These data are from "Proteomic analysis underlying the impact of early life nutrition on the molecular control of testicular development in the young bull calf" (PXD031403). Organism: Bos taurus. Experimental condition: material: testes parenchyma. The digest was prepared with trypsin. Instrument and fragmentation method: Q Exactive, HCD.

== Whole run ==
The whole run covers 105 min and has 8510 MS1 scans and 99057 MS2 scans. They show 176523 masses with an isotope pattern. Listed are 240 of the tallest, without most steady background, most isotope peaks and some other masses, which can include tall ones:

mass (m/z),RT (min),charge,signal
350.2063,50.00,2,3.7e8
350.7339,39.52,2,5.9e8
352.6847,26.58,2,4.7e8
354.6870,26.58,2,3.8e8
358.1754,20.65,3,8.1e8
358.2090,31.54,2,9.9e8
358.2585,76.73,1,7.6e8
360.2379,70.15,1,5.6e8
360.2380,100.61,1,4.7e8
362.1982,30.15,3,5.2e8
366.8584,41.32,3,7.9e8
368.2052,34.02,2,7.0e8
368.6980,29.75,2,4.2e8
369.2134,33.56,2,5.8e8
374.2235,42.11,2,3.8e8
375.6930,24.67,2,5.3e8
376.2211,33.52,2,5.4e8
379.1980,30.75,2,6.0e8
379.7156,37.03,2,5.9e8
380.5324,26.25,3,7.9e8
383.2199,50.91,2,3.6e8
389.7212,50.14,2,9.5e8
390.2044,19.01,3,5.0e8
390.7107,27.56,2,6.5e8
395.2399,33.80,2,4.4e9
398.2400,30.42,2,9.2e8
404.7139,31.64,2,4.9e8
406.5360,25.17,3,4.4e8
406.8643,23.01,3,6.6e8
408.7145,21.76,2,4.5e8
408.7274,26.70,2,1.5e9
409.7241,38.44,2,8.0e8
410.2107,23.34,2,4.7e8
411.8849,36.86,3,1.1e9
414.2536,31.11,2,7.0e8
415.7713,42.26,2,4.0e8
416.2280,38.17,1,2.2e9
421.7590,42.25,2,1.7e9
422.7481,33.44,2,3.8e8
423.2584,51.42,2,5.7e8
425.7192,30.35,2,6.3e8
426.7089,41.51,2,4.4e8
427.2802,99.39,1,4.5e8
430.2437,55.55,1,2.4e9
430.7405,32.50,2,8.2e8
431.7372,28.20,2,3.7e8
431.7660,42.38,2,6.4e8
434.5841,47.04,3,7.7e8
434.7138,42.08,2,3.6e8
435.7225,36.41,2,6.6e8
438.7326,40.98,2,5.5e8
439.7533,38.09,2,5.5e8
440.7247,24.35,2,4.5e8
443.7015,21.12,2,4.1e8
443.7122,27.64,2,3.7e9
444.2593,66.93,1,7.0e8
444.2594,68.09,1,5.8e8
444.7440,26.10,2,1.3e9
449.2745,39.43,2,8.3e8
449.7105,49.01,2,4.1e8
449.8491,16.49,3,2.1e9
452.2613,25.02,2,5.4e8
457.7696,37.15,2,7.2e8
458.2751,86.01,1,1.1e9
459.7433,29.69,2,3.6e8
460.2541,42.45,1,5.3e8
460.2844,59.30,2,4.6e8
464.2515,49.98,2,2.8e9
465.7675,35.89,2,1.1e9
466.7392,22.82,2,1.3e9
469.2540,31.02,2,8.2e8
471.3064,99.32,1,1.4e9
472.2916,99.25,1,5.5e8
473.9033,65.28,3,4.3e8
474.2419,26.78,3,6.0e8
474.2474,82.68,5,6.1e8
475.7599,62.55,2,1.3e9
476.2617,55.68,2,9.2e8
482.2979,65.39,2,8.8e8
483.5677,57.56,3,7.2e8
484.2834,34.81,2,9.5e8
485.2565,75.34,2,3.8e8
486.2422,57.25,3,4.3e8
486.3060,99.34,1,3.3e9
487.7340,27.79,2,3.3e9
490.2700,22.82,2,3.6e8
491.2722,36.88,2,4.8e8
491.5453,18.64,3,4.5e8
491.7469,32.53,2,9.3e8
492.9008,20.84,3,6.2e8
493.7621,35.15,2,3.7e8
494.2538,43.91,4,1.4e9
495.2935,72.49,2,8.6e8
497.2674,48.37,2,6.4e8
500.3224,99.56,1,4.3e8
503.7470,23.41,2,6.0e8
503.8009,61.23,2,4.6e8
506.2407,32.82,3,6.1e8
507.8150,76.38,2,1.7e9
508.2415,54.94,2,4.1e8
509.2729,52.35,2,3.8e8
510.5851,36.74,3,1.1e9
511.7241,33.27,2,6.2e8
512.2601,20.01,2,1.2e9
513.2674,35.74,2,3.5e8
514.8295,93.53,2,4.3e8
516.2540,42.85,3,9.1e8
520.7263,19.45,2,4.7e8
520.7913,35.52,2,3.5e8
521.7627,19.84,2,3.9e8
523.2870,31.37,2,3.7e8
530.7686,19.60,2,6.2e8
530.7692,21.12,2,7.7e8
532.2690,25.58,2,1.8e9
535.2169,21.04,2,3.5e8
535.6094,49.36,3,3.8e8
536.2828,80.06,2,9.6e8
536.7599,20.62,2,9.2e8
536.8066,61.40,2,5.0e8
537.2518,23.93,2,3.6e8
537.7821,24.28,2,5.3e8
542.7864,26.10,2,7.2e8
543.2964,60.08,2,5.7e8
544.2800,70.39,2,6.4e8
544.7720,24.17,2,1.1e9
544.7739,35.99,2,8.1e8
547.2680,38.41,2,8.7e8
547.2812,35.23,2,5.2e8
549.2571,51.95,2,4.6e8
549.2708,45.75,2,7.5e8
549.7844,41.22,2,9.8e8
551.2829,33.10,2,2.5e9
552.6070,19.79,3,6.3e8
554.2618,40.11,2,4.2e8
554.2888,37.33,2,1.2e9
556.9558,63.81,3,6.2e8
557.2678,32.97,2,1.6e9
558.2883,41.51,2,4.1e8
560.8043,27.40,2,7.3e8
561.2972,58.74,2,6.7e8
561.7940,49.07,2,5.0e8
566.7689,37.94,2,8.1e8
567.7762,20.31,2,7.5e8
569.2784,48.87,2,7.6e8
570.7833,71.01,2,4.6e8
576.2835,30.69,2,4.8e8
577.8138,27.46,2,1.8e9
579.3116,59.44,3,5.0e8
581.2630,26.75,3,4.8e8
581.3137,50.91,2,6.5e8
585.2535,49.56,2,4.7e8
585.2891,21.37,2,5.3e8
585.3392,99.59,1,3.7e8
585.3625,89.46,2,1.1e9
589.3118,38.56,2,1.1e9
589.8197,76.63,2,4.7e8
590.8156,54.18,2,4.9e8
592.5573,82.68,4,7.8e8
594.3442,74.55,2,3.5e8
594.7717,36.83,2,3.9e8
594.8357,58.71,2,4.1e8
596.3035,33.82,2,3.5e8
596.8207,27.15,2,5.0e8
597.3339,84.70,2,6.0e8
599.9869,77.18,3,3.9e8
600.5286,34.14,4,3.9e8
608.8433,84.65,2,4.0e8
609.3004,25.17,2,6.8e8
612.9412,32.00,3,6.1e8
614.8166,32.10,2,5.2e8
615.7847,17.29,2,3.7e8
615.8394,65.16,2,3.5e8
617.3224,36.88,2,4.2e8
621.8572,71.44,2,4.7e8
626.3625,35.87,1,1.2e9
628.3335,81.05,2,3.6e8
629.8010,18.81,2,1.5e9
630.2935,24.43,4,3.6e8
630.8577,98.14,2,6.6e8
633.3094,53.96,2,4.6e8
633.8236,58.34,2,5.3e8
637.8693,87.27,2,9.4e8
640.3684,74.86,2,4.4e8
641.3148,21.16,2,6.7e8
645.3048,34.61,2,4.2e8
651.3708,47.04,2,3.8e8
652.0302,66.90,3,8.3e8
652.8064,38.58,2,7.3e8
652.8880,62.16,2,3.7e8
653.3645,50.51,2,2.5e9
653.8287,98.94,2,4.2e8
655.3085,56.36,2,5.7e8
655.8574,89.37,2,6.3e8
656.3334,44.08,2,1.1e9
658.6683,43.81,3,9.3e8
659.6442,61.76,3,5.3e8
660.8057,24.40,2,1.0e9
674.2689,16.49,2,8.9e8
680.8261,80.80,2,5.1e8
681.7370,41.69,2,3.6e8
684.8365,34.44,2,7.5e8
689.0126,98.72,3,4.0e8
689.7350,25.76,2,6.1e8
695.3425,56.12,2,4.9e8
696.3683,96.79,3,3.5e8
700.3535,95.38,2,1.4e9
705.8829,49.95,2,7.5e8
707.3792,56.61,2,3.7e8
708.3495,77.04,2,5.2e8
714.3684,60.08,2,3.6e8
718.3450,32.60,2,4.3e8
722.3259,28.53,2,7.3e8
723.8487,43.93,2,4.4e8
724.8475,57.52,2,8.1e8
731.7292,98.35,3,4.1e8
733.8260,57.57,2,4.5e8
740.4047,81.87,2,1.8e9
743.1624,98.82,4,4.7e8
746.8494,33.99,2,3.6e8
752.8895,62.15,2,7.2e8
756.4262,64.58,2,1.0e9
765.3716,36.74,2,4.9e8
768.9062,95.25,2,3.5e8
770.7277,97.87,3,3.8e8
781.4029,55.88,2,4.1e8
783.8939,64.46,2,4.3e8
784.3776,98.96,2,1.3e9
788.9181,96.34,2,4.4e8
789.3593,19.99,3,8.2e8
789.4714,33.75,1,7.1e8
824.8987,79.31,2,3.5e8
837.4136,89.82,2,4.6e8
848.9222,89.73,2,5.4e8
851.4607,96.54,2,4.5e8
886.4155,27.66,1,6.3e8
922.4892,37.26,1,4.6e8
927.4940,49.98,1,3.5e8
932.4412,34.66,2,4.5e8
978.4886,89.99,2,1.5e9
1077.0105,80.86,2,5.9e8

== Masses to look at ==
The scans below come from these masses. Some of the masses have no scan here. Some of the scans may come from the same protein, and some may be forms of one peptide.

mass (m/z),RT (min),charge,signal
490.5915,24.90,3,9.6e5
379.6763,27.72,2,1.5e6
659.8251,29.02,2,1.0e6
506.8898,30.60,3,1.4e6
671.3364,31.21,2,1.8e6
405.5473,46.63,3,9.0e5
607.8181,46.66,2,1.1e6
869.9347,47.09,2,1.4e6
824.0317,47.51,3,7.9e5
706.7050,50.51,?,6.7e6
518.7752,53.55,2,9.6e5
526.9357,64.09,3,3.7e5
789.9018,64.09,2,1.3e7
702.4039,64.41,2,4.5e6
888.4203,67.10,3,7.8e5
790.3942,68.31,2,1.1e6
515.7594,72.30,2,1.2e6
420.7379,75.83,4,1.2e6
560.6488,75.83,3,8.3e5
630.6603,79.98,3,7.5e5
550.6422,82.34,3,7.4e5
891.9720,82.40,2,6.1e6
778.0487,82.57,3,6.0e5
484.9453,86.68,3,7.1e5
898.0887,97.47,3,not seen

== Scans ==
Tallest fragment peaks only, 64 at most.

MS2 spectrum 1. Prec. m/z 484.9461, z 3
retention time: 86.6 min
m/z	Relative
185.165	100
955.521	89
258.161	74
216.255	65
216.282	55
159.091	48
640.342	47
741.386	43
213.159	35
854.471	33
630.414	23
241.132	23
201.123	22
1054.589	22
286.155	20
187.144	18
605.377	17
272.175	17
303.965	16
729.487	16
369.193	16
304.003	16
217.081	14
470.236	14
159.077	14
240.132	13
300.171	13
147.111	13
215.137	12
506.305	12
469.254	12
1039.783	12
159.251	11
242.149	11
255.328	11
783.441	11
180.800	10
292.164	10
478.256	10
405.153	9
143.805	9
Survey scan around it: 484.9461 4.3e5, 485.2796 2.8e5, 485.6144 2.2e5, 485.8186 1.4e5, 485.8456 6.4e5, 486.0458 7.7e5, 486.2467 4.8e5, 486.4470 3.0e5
Matched peaks: y1 147.111 | y4 470.236 | y5++ 292.164 | y6 640.342 | y7 741.386 | y8 854.471 | y9 955.521 | y9++ 478.256 | y10 1054.589 | b2 213.159 | y9-H2O++ 469.254 | a2 185.165 | int(TG) 159.077 | int(TL-CO) 187.144 | int(VT) 201.123 | int(TL) 215.137 | int(WV-CO) 258.161 | int(LW-CO) 272.175 | int(WV) 286.155 | int(LW) 300.171 | immonium W 159.091
Interpretation: VLWVTLTGIEGHK (confidence 0.99)

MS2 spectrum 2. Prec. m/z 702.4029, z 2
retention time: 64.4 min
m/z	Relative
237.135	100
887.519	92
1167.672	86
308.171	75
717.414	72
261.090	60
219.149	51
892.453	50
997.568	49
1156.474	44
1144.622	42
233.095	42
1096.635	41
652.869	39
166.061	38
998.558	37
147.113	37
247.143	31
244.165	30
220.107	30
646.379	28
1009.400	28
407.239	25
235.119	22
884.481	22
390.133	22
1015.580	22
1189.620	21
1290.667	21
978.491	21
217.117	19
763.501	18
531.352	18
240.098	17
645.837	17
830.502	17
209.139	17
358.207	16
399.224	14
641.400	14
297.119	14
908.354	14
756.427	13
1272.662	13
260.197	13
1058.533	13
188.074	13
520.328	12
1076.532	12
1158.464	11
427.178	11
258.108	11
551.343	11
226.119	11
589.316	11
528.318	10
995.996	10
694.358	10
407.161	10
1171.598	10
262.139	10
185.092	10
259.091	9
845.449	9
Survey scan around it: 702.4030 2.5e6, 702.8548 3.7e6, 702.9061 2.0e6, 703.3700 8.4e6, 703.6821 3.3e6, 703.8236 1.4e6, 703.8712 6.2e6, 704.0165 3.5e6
Matched peaks: y1 147.113 | y2 244.165 | y3 358.207 | y5 528.318 | y6 641.400 | y7 756.427 | y8 884.481 | y9 997.568 | y10 1096.635 | y11 1167.672 | y12++ 652.869 | b2 237.135 | b3 308.171 | b4 407.239 | b5 520.328 | a2 209.139 | int(DLGL) 399.224
Interpretation: VHAVLQDLGLNPK (confidence 0.99)
Probable second peptide in the scan: MEEQGLADASLLK, 2+, precursor 702.86. Ions: y2 260.197 | b2 261.090 | b3 390.133 | y5 531.352 | y6 646.379 | y7 717.414 | y8 830.502 | y9 887.519 | y10 1015.580 | y11 1144.622

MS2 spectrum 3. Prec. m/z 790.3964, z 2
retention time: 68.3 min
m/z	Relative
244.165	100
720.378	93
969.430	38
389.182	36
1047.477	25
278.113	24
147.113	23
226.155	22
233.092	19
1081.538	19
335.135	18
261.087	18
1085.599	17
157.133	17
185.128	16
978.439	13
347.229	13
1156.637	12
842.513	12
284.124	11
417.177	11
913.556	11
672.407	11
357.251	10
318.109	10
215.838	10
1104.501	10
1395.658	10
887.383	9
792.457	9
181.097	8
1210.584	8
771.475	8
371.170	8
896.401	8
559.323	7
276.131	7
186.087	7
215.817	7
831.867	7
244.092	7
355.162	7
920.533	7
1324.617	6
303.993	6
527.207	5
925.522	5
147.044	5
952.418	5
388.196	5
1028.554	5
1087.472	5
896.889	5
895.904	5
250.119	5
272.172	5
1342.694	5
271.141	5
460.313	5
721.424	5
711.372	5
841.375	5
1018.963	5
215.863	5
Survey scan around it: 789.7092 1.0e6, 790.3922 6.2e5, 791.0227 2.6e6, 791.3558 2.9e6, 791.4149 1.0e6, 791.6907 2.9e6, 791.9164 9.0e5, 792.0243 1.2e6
Matched peaks: y1 147.113 | y3 347.229 | y4 460.313 | y6 721.424 | y7 792.457 | y9 1081.538 | y10 1210.584 | y11 1324.617 | y12 1395.658 | b2 185.128 | a2 157.133
Interpretation: AIANEC[+57.0215]Q[+0.9840]ANFISIK (confidence 0.95)

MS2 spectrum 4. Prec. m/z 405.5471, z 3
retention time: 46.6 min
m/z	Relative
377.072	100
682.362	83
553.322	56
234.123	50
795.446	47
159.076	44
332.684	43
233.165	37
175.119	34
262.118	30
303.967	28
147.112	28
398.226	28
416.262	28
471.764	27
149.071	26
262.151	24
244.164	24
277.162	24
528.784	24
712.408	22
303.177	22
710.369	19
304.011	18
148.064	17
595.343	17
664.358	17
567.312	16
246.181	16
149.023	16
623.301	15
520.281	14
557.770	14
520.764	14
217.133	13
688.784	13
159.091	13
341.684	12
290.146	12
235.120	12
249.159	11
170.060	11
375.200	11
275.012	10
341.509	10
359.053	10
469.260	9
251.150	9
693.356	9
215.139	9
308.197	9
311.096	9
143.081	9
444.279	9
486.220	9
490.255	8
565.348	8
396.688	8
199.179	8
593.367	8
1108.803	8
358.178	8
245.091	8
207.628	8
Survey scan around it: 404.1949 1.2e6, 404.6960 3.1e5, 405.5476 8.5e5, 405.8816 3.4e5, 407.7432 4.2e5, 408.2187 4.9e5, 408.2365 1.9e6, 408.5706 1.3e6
Matched peaks: y1 175.119 | y2 303.177 | y3 416.262 | y4 553.322 | y4++ 277.162 | y5 682.362 | y5++ 341.684 | y6 795.446 | y6++ 398.226 | y7++ 471.764 | y8++ 528.784 | b2 159.076 | b9++ 520.764 | y5-H2O 664.358 | y5-H2O++ 332.684 | int(NFI) 375.200
Interpretation: SANFIEHLQR (confidence 0.99)

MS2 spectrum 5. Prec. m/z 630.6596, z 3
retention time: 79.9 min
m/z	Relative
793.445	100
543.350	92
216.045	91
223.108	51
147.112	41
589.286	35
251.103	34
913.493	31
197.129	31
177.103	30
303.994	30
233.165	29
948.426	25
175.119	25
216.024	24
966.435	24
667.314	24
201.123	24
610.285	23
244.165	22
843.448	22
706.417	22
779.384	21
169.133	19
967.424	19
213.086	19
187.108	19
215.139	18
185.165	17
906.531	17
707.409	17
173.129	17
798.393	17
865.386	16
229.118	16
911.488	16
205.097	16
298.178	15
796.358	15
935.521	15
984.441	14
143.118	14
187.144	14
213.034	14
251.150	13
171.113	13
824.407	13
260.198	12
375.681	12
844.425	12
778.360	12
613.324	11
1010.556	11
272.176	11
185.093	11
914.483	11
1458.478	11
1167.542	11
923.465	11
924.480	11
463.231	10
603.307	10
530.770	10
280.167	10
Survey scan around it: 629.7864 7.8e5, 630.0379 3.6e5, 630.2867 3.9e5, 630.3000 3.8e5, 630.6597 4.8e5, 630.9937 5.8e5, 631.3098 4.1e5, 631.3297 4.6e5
Matched peaks: y1 147.112 | y5 543.350 | y5++ 272.176 | y6 706.417 | y7 793.445 | y8 906.531 | b5 610.285 | b6 796.358 | b8 984.441 | y4-NH3++ 215.139 | b2-H2O 213.086 | b4-H2O 463.231 | b6-H2O 778.360 | b7-H2O 865.386 | b8-H2O 966.435 | int(PSL-H2O) 280.167 | int(PSL) 298.178
Interpretation: ETLHEWSTLSYPSLVK (confidence 0.90)

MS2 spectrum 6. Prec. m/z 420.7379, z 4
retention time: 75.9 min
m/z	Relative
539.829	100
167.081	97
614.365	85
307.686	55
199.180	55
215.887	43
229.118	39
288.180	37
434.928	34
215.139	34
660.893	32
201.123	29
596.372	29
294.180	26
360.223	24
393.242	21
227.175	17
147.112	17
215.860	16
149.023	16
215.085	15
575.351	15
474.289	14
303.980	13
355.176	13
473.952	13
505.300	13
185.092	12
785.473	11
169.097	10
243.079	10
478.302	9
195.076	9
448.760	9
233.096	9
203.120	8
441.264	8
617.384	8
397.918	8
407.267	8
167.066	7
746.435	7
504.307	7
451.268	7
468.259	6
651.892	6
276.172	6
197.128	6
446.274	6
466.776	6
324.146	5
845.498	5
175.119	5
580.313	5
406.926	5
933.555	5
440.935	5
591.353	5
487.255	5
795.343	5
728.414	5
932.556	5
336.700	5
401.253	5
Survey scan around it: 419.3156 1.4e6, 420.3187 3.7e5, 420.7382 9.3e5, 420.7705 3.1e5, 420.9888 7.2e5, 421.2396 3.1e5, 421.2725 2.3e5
Matched peaks: y1 147.112 | y2 294.180 | y3 407.267 | y4 478.302 | y5 575.351 | y5++ 288.180 | y9++ 539.829 | y9+++ 360.223 | y10++ 596.372 | y10+++ 397.918 | y11++ 660.893 | y11+++ 440.935 | y12+++ 473.952 | y2-H2O 276.172 | y11-H2O++ 651.892 | b2-H2O 243.079 | a2 233.096 | int(PLRH) 504.307 | y12+++ 13C 474.289
Interpretation: EMVELPLRHPALFK (confidence 0.99)

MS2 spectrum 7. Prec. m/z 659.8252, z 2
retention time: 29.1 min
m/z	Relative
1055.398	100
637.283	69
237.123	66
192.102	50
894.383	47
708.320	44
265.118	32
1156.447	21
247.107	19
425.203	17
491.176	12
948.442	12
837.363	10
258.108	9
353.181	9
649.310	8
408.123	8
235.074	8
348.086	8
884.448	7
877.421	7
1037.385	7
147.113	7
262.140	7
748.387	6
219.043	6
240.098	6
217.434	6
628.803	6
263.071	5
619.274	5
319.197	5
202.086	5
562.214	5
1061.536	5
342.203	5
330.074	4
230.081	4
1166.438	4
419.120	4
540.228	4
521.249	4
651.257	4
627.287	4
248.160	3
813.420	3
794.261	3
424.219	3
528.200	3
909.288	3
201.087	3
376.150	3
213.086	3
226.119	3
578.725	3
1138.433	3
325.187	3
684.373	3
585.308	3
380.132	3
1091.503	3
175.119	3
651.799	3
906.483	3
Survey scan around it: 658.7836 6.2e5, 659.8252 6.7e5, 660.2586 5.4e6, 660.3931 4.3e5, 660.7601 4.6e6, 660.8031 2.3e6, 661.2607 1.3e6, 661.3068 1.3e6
Matched peaks: y1 175.119 | y4 521.249 | y5 649.310 | y6 748.387 | y7 877.421 | y8 948.442 | y9 1061.536 | b2 258.108 | y5-CH4SO 585.308 | y6-CH4SO 684.373 | y7-CH4SO 813.420 | b2-H2O 240.098 | b3-H2O 353.181 | b4-H2O 424.219 | b4-NH3 425.203
Interpretation: EQLAEVQAQM[+15.9949]R (confidence 0.85)

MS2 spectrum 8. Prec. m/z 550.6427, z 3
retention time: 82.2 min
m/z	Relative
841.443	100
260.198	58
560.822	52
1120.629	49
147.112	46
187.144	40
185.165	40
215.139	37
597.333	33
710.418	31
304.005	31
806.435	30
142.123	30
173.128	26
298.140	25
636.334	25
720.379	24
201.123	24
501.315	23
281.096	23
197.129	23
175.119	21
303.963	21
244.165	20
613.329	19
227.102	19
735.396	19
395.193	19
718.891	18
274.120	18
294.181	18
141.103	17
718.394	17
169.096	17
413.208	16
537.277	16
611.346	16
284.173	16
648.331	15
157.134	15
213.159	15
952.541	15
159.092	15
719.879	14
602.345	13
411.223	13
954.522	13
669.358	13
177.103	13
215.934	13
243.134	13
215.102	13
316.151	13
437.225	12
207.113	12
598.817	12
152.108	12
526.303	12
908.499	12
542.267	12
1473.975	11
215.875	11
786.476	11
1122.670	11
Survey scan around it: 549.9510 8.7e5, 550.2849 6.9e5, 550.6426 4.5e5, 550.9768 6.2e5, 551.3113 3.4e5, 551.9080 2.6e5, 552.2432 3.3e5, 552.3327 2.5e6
Matched peaks: y1 147.112 | y2 284.173 | y3 413.208 | y3++ 207.113 | y4 526.303 | y5 597.333 | y6 710.418 | y8 952.541 | y10 1120.629 | y10++ 560.822 | y11++ 611.346 | y13++ 718.394 | b2 215.139 | y11-H2O++ 602.345 | b2-H2O 197.129 | b4-H2O 411.223 | a2 187.144 | int(PAE) 298.140 | int(TVD) 316.151 | y13++ 13C 718.891
Interpretation: LTVDTPAEILALEHK (confidence 0.99)

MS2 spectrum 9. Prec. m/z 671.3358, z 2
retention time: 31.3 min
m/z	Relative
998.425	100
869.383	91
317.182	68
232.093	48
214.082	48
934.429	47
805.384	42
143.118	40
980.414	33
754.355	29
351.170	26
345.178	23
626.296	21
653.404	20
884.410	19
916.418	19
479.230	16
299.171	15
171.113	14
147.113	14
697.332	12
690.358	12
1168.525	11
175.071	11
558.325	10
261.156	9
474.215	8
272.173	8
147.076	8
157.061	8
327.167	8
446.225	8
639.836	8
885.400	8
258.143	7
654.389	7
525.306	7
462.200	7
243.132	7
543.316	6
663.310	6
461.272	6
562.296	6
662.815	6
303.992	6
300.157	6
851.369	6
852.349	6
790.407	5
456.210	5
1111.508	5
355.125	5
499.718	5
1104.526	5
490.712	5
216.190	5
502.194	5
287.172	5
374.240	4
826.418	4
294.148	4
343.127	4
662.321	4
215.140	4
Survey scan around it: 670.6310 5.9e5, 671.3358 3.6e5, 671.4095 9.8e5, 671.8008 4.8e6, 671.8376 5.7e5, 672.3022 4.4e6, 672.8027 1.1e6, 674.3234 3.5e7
Matched peaks: y1 147.113 | y8 884.410 | b2 171.113 | b3 258.143 | b4 345.178 | b4-H2O 327.167 | a2 143.118 | a4 317.182
Interpretation: IGSSLPQDNDAPK (confidence 0.90)
Probable second peptide in the scan: SSGIENGAFQGM[+15.9949]K, 2+, precursor 671.31. Ions: b2 175.071 | b3 232.093 | y2 294.148 | y3 351.170 | y4 479.230 | y5 626.296 | y6 697.332 | y7 754.355

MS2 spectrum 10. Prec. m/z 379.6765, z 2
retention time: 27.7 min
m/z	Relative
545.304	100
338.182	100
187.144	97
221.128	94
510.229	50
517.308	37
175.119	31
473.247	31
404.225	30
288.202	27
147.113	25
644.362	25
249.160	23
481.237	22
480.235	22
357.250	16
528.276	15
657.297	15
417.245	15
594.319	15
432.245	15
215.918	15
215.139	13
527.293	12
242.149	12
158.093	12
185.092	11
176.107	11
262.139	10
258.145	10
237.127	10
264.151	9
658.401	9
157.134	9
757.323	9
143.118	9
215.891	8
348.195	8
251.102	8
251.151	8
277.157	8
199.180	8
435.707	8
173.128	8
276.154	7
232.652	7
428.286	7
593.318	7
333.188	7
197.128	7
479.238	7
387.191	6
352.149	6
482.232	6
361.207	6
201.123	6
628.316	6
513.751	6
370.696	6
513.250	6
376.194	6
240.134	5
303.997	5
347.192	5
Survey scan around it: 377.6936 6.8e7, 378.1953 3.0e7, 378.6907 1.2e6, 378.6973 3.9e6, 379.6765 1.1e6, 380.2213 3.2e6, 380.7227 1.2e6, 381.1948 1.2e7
Matched peaks: no assignments
Interpretation: no confident match

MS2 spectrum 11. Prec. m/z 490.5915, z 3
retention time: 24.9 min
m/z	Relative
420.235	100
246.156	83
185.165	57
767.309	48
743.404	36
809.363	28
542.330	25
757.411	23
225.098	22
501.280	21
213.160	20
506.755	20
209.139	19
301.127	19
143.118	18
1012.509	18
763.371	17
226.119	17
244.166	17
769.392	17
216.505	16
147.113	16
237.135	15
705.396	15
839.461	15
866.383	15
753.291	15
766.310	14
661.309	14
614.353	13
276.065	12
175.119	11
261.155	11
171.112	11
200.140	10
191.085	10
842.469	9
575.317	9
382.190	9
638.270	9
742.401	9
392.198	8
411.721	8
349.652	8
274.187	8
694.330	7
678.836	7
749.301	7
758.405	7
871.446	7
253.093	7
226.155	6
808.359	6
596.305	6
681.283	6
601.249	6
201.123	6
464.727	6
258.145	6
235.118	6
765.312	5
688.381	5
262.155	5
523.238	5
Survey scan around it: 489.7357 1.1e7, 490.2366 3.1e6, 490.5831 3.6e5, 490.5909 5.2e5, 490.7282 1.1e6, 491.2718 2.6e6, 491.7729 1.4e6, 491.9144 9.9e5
Compared with scan 9, the neutral mass is about 128.10 Da heavier. The peaks in common include scan 9's b2, b3 and y1. Shifted by that mass: that scan's y8 to 1012.509 (y9 here).
Matched peaks: y1 147.113 | y9 1012.509 | y9++ 506.755 | y13++ 678.836 | b2 171.112 | b3 258.145 | y7-H2O 769.392 | a2 143.118
Interpretation: IGSSLPQDNDAPKK (confidence 0.90)
Probable second peptide in the scan: HDPHNPLC[+57.0215]PGATR, 3+, precursor 491.23. Ions: y1 175.119 | b2 253.093 | y5 501.280 | b5 601.249 | y6 661.309 | y8 871.446

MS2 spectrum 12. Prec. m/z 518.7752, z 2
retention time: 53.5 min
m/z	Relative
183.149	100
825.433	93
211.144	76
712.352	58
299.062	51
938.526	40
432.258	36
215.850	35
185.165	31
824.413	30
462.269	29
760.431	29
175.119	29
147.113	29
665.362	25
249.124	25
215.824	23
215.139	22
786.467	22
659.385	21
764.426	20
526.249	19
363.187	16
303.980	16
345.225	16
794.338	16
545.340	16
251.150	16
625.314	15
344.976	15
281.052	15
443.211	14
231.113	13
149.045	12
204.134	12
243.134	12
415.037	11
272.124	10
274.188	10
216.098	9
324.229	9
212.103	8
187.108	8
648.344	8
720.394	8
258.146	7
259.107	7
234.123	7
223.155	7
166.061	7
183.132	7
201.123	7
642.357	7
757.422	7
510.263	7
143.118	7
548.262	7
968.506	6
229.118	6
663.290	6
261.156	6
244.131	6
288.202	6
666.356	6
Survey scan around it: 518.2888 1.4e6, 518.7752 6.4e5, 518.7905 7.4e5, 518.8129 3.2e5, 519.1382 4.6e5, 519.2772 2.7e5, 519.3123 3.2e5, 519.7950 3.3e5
Matched peaks: y1 175.119 | y2 288.202 | y3 345.225 | y4 432.258 | y5 545.340 | y6 659.385 | y7 760.431 | y6-NH3 642.357 | b2-H2O 259.107 | a2 249.124 | prec-NH3++ 510.263
Interpretation: EFTNLSGIR (confidence 0.99)

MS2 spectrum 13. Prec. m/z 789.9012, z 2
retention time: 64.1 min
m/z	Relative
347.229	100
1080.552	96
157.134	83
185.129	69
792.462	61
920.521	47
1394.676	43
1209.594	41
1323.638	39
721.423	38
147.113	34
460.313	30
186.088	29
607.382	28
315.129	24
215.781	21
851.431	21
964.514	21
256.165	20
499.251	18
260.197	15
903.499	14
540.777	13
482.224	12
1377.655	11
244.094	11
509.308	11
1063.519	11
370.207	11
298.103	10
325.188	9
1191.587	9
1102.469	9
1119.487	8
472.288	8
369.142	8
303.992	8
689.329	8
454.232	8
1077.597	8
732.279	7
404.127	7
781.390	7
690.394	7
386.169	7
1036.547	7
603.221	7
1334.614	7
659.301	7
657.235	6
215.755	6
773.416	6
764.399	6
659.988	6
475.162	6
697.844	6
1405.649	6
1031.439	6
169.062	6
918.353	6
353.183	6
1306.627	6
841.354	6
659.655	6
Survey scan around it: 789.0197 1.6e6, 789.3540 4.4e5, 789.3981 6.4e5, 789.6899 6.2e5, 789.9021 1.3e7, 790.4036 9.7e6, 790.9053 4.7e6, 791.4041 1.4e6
Relative to scan 3, the neutral mass is about 0.99 Da lighter. The peaks in common include scan 3's b2, y1, y3, y4, y6 and y7. Shifted by that mass: scan 3's y9 to 1080.552, y10 to 1209.594, y11 to 1323.638, y12 to 1394.676.
Matched peaks: y1 147.113 | y2 260.197 | y3 347.229 | y4 460.313 | y5 607.382 | y6 721.423 | y7 792.462 | y8 920.521 | y9 1080.552 | y9++ 540.777 | y10 1209.594 | y11 1323.638 | y12 1394.676 | y12++ 697.844 | b2 185.129 | b3 256.165 | b4 370.207 | b5 499.251 | b10 1119.487 | y8-NH3 903.499 | y9-NH3 1063.519 | y10-H2O 1191.587 | y12-NH3 1377.655 | y12-NH3++ 689.329 | b4-NH3 353.183 | b5-NH3 482.224 | b8-NH3 841.354 | b10-NH3 1102.469 | a2 157.134 | prec-NH3++ 781.390 | int(AN) 186.088 | int(NE) 244.094 | int(ANE) 315.129 | int(NEC[+57.0215]) 404.127 | int(ANEC[+57.0215]) 475.162
Interpretation: AIANEC[+57.0215]QANFISIK (confidence 0.99)

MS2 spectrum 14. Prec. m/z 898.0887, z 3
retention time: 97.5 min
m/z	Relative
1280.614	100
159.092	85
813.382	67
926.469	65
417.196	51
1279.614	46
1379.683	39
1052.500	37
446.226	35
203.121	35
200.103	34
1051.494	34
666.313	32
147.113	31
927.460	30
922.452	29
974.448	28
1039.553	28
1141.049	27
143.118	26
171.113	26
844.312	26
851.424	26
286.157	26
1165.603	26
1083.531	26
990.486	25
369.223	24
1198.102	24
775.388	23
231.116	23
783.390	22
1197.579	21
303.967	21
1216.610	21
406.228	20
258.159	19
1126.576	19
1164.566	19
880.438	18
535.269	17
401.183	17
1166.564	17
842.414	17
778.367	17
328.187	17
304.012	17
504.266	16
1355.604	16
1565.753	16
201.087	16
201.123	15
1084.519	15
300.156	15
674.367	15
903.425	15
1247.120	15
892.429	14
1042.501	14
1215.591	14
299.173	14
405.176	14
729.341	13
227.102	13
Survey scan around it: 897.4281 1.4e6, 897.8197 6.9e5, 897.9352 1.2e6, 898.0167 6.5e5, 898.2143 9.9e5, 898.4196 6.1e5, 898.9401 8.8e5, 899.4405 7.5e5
Matched peaks: y1 147.113 | y4 406.228 | y5 535.269 | y6 666.313 | y7 813.382 | y8 926.469 | y9 1039.553 | y10 1126.576 | y14++ 778.367 | b2 171.113 | b3 300.156 | b8 903.425 | b9 974.448 | y2-NH3 201.123 | a2 143.118 | int(EFQ) 405.176
Interpretation: AVEFQEAQAYAEDNSLLFMETSAK (confidence 0.99)

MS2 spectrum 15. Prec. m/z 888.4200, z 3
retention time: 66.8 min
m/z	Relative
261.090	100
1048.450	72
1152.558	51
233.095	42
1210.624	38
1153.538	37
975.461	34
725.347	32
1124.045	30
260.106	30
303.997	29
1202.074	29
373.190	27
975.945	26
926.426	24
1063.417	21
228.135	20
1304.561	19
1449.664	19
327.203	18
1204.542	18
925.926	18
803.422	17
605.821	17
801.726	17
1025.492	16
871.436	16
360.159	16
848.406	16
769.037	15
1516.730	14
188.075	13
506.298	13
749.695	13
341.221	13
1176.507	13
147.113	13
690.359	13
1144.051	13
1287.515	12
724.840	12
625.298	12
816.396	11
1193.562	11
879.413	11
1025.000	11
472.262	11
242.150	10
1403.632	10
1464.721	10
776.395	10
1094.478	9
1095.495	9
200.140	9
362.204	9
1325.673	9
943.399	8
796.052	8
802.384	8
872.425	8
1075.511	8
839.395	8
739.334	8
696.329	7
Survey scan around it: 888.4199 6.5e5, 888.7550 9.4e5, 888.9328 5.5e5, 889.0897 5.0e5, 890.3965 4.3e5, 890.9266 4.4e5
Matched peaks: y1 147.113 | y4 362.204 | y8 871.436 | y11 1210.624 | y11++ 605.821 | y12 1325.673 | y17++ 925.926 | y18++ 975.461 | y19++ 1025.000 | y20++ 1075.511 | y21++ 1124.045 | y22++ 1152.558 | y23++ 1202.074 | y23+++ 801.726 | b2 261.090 | b3 360.159 | y22-NH3++ 1144.051 | y23-NH3++ 1193.562 | b7-H2O 696.329 | a2 233.095 | int(LGA) 242.150 | int(LMQ) 373.190 | y17++ 13C 926.426
Interpretation: MEVGPTVVGDEHSDPELMQHLGASK (confidence 0.99)

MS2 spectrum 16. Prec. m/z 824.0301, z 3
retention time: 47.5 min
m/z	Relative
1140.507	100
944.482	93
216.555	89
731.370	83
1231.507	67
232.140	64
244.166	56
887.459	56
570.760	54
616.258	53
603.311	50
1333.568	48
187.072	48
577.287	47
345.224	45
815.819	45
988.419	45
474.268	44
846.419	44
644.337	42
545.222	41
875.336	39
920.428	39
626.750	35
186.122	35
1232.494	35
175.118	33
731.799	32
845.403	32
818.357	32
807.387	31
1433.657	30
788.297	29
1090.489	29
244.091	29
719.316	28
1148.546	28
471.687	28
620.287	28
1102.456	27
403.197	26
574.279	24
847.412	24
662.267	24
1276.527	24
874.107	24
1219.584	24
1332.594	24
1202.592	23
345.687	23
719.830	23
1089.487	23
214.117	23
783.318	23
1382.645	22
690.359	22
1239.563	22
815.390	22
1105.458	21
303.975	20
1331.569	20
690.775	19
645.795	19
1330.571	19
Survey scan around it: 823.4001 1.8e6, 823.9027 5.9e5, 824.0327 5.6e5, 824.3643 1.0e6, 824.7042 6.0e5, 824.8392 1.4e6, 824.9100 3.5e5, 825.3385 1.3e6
Matched peaks: y5 577.287 | y6 690.359 | y6++ 345.687 | y7++ 403.197 | y8 920.428 | y10 1140.507 | y10++ 570.760 | y11 1239.563 | y11++ 620.287 | b6 788.297 | b7 875.336 | b8 988.419 | b9 1102.456 | b10 1231.507 | b10++ 616.258 | b11 1330.571 | prec-NH3+++ 818.357 | b11 13C 1331.569
Interpretation: REDEEESLNEVGYDDIGGC[+57.0215]RK (confidence 0.99)

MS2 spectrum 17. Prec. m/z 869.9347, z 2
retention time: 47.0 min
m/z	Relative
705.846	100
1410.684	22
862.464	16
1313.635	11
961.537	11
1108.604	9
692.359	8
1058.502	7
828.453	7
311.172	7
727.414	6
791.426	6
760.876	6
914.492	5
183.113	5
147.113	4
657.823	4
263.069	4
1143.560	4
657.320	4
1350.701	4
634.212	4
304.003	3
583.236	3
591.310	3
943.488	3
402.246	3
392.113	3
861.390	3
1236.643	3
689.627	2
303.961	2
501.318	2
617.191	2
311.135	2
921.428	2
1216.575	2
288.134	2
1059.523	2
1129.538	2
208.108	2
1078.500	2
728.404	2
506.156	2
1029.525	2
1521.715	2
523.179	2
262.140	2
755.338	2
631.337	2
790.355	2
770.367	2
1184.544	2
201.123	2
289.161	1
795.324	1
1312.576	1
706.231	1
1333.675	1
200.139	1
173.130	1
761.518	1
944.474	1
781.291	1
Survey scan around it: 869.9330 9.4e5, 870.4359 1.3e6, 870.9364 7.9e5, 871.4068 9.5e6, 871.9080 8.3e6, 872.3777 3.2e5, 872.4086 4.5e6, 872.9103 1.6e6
Matched peaks: y2 289.161 | y3 402.246 | y4 501.318 | y6 727.414 | y7 828.453 | y8 943.488 | y9 1058.502 | y10 1129.538 | y11 1216.575 | y12 1313.635 | y12++ 657.320 | y13 1410.684 | y13++ 705.846 | b2 201.123 | y14-NH3 1521.715 | y14-H2O++ 760.876 | b2-H2O 183.113 | b3-H2O 311.172 | a2 173.130 | int(PPSADD) 583.236 | y12++ 13C 657.823
Interpretation: VTQPPSADDTPEVLNR (confidence 0.99)

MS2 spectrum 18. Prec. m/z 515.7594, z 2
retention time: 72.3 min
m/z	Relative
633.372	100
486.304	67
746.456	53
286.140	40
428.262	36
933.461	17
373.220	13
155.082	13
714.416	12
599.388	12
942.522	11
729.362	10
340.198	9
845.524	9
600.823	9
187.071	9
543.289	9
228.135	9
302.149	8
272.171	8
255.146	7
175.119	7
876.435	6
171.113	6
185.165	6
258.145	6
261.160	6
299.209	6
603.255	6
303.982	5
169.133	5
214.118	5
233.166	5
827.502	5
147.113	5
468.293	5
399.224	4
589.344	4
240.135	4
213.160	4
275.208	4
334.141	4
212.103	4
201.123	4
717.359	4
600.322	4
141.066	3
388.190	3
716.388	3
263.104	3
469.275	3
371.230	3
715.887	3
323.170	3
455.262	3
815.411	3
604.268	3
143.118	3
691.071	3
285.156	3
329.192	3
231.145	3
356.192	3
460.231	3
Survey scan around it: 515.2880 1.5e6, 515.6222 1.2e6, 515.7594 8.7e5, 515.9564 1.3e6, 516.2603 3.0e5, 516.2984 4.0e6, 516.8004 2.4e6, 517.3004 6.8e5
Matched peaks: y1 175.119 | y4 428.262 | y5 543.289 | y6 729.362 | y7 876.435 | y8 933.461 | b2 155.082 | b3 302.149 | b5 603.255
Interpretation: PGFWDPVGR (confidence 0.99)

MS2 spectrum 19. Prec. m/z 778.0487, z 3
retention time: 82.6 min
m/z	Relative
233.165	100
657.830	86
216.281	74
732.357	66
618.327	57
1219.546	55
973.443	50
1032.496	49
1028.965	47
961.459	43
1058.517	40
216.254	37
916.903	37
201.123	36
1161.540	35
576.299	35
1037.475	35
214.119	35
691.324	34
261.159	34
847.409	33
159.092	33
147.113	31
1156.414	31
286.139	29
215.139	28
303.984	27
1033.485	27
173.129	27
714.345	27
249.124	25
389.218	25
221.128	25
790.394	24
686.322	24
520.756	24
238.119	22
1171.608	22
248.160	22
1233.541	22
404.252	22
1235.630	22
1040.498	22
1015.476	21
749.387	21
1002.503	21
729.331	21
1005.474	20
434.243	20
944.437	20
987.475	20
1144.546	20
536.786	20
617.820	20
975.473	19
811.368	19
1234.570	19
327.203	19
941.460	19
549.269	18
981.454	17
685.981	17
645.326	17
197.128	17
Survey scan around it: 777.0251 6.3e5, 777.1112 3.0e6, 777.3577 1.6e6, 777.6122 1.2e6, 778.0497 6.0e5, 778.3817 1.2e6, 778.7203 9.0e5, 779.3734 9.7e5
Matched peaks: y1 147.113 | y4 404.252 | y6 576.299 | y7 691.324 | y8 790.394 | y9 847.409 | y10 961.459 | y11 1032.496 | y12 1161.540 | b7 732.357 | b10 987.475 | b11 1058.517 | b12 1171.608 | y10-NH3 944.437 | y11-NH3 1015.476 | b3-H2O 238.119 | b7-H2O 714.345 | b11-H2O 1040.498 | int(DGL) 286.139 | int(PASFEI) 645.326
Interpretation: SPASFEIPASAIEANGVDGDGLSK (confidence 0.99)

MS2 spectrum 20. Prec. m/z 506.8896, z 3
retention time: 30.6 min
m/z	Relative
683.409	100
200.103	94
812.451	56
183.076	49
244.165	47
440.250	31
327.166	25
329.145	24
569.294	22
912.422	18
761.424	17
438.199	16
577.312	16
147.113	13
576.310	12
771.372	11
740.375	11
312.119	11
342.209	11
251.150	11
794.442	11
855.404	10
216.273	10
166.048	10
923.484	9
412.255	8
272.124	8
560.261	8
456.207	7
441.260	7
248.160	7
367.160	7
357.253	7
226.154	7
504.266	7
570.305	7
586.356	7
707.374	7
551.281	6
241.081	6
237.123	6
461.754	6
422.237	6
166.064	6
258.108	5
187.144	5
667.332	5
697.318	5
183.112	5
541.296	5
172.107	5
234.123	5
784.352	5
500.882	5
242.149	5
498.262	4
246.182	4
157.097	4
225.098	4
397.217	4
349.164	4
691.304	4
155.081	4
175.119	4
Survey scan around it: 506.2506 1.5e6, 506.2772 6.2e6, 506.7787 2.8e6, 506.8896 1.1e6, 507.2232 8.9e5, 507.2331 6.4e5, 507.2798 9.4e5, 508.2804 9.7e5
Matched peaks: y4 560.261 | y5 697.318 | y5++ 349.164 | y6 784.352 | y11++ 691.304 | b2 225.098 | y4-NH3++ 272.124 | prec-H2O+++ 500.882
Interpretation: HSFDTFSHQRPC[+57.0215] (confidence 0.65)

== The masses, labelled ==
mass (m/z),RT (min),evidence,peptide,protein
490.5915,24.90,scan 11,IGSSLPQDNDAPKK,TACC2
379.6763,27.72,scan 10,not assigned,-
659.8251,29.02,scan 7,EQLAEVQAQM[+15.9949]R,HK3
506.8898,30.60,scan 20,HSFDTFSHQRPC[+57.0215] (uncertain),"ALDH3A2, if the peptide is right"
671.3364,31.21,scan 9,IGSSLPQDNDAPK,TACC2
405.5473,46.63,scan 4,SANFIEHLQR,RNF114
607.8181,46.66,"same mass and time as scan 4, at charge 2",SANFIEHLQR,RNF114
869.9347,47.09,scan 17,VTQPPSADDTPEVLNR,CDS2
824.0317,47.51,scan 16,REDEEESLNEVGYDDIGGC[+57.0215]RK,VCP
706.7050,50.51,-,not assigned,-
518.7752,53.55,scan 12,EFTNLSGIR,USP40
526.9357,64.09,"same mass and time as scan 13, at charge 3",AIANEC[+57.0215]QANFISIK,VCP
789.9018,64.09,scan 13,AIANEC[+57.0215]QANFISIK,VCP
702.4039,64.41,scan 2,VHAVLQDLGLNPK,HK3
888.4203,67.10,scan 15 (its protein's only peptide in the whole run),MEVGPTVVGDEHSDPELMQHLGASK,GCHFR (rests on one peptide)
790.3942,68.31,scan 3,AIANEC[+57.0215]Q[+0.9840]ANFISIK,VCP
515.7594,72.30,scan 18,PGFWDPVGR,ACBD5
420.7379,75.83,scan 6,EMVELPLRHPALFK,VCP
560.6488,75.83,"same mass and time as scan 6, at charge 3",EMVELPLRHPALFK,VCP
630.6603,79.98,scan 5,ETLHEWSTLSYPSLVK,THNSL2
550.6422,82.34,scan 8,LTVDTPAEILALEHK,THNSL2
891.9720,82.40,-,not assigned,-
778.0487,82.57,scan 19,SPASFEIPASAIEANGVDGDGLSK,TACC2
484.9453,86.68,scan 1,VLWVTLTGIEGHK,HK3
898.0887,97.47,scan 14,AVEFQEAQAYAEDNSLLFMETSAK,RAB5C

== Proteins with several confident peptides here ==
- Scans 1, 2 and 7: 3 peptides of Hexokinase-3 (HK3, A0A3Q1LR63). These scans cover residues 105-117, 365-377 and 495-505 of its 924 residues.
- Scans 3, 6, 13 and 16: 3 peptides of Transitional endoplasmic reticulum ATPase (VCP, Q3ZBT1). These scans cover residues 191-211, 218-231 and 530-543 of its 806 residues.
- Scans 5 and 8: 2 peptides of Threonine synthase-like 2 (THNSL2, A0AAA9S0R8). These scans cover residues 54-69 and 446-460 of its 497 residues.
- Scans 9, 11 and 19: 3 peptides of Transforming acidic coiled-coil containing protein 2 (TACC2, A0A3Q1N9Q2). These scans cover residues 2332-2355 and 2469-2482 of its 2809 residues.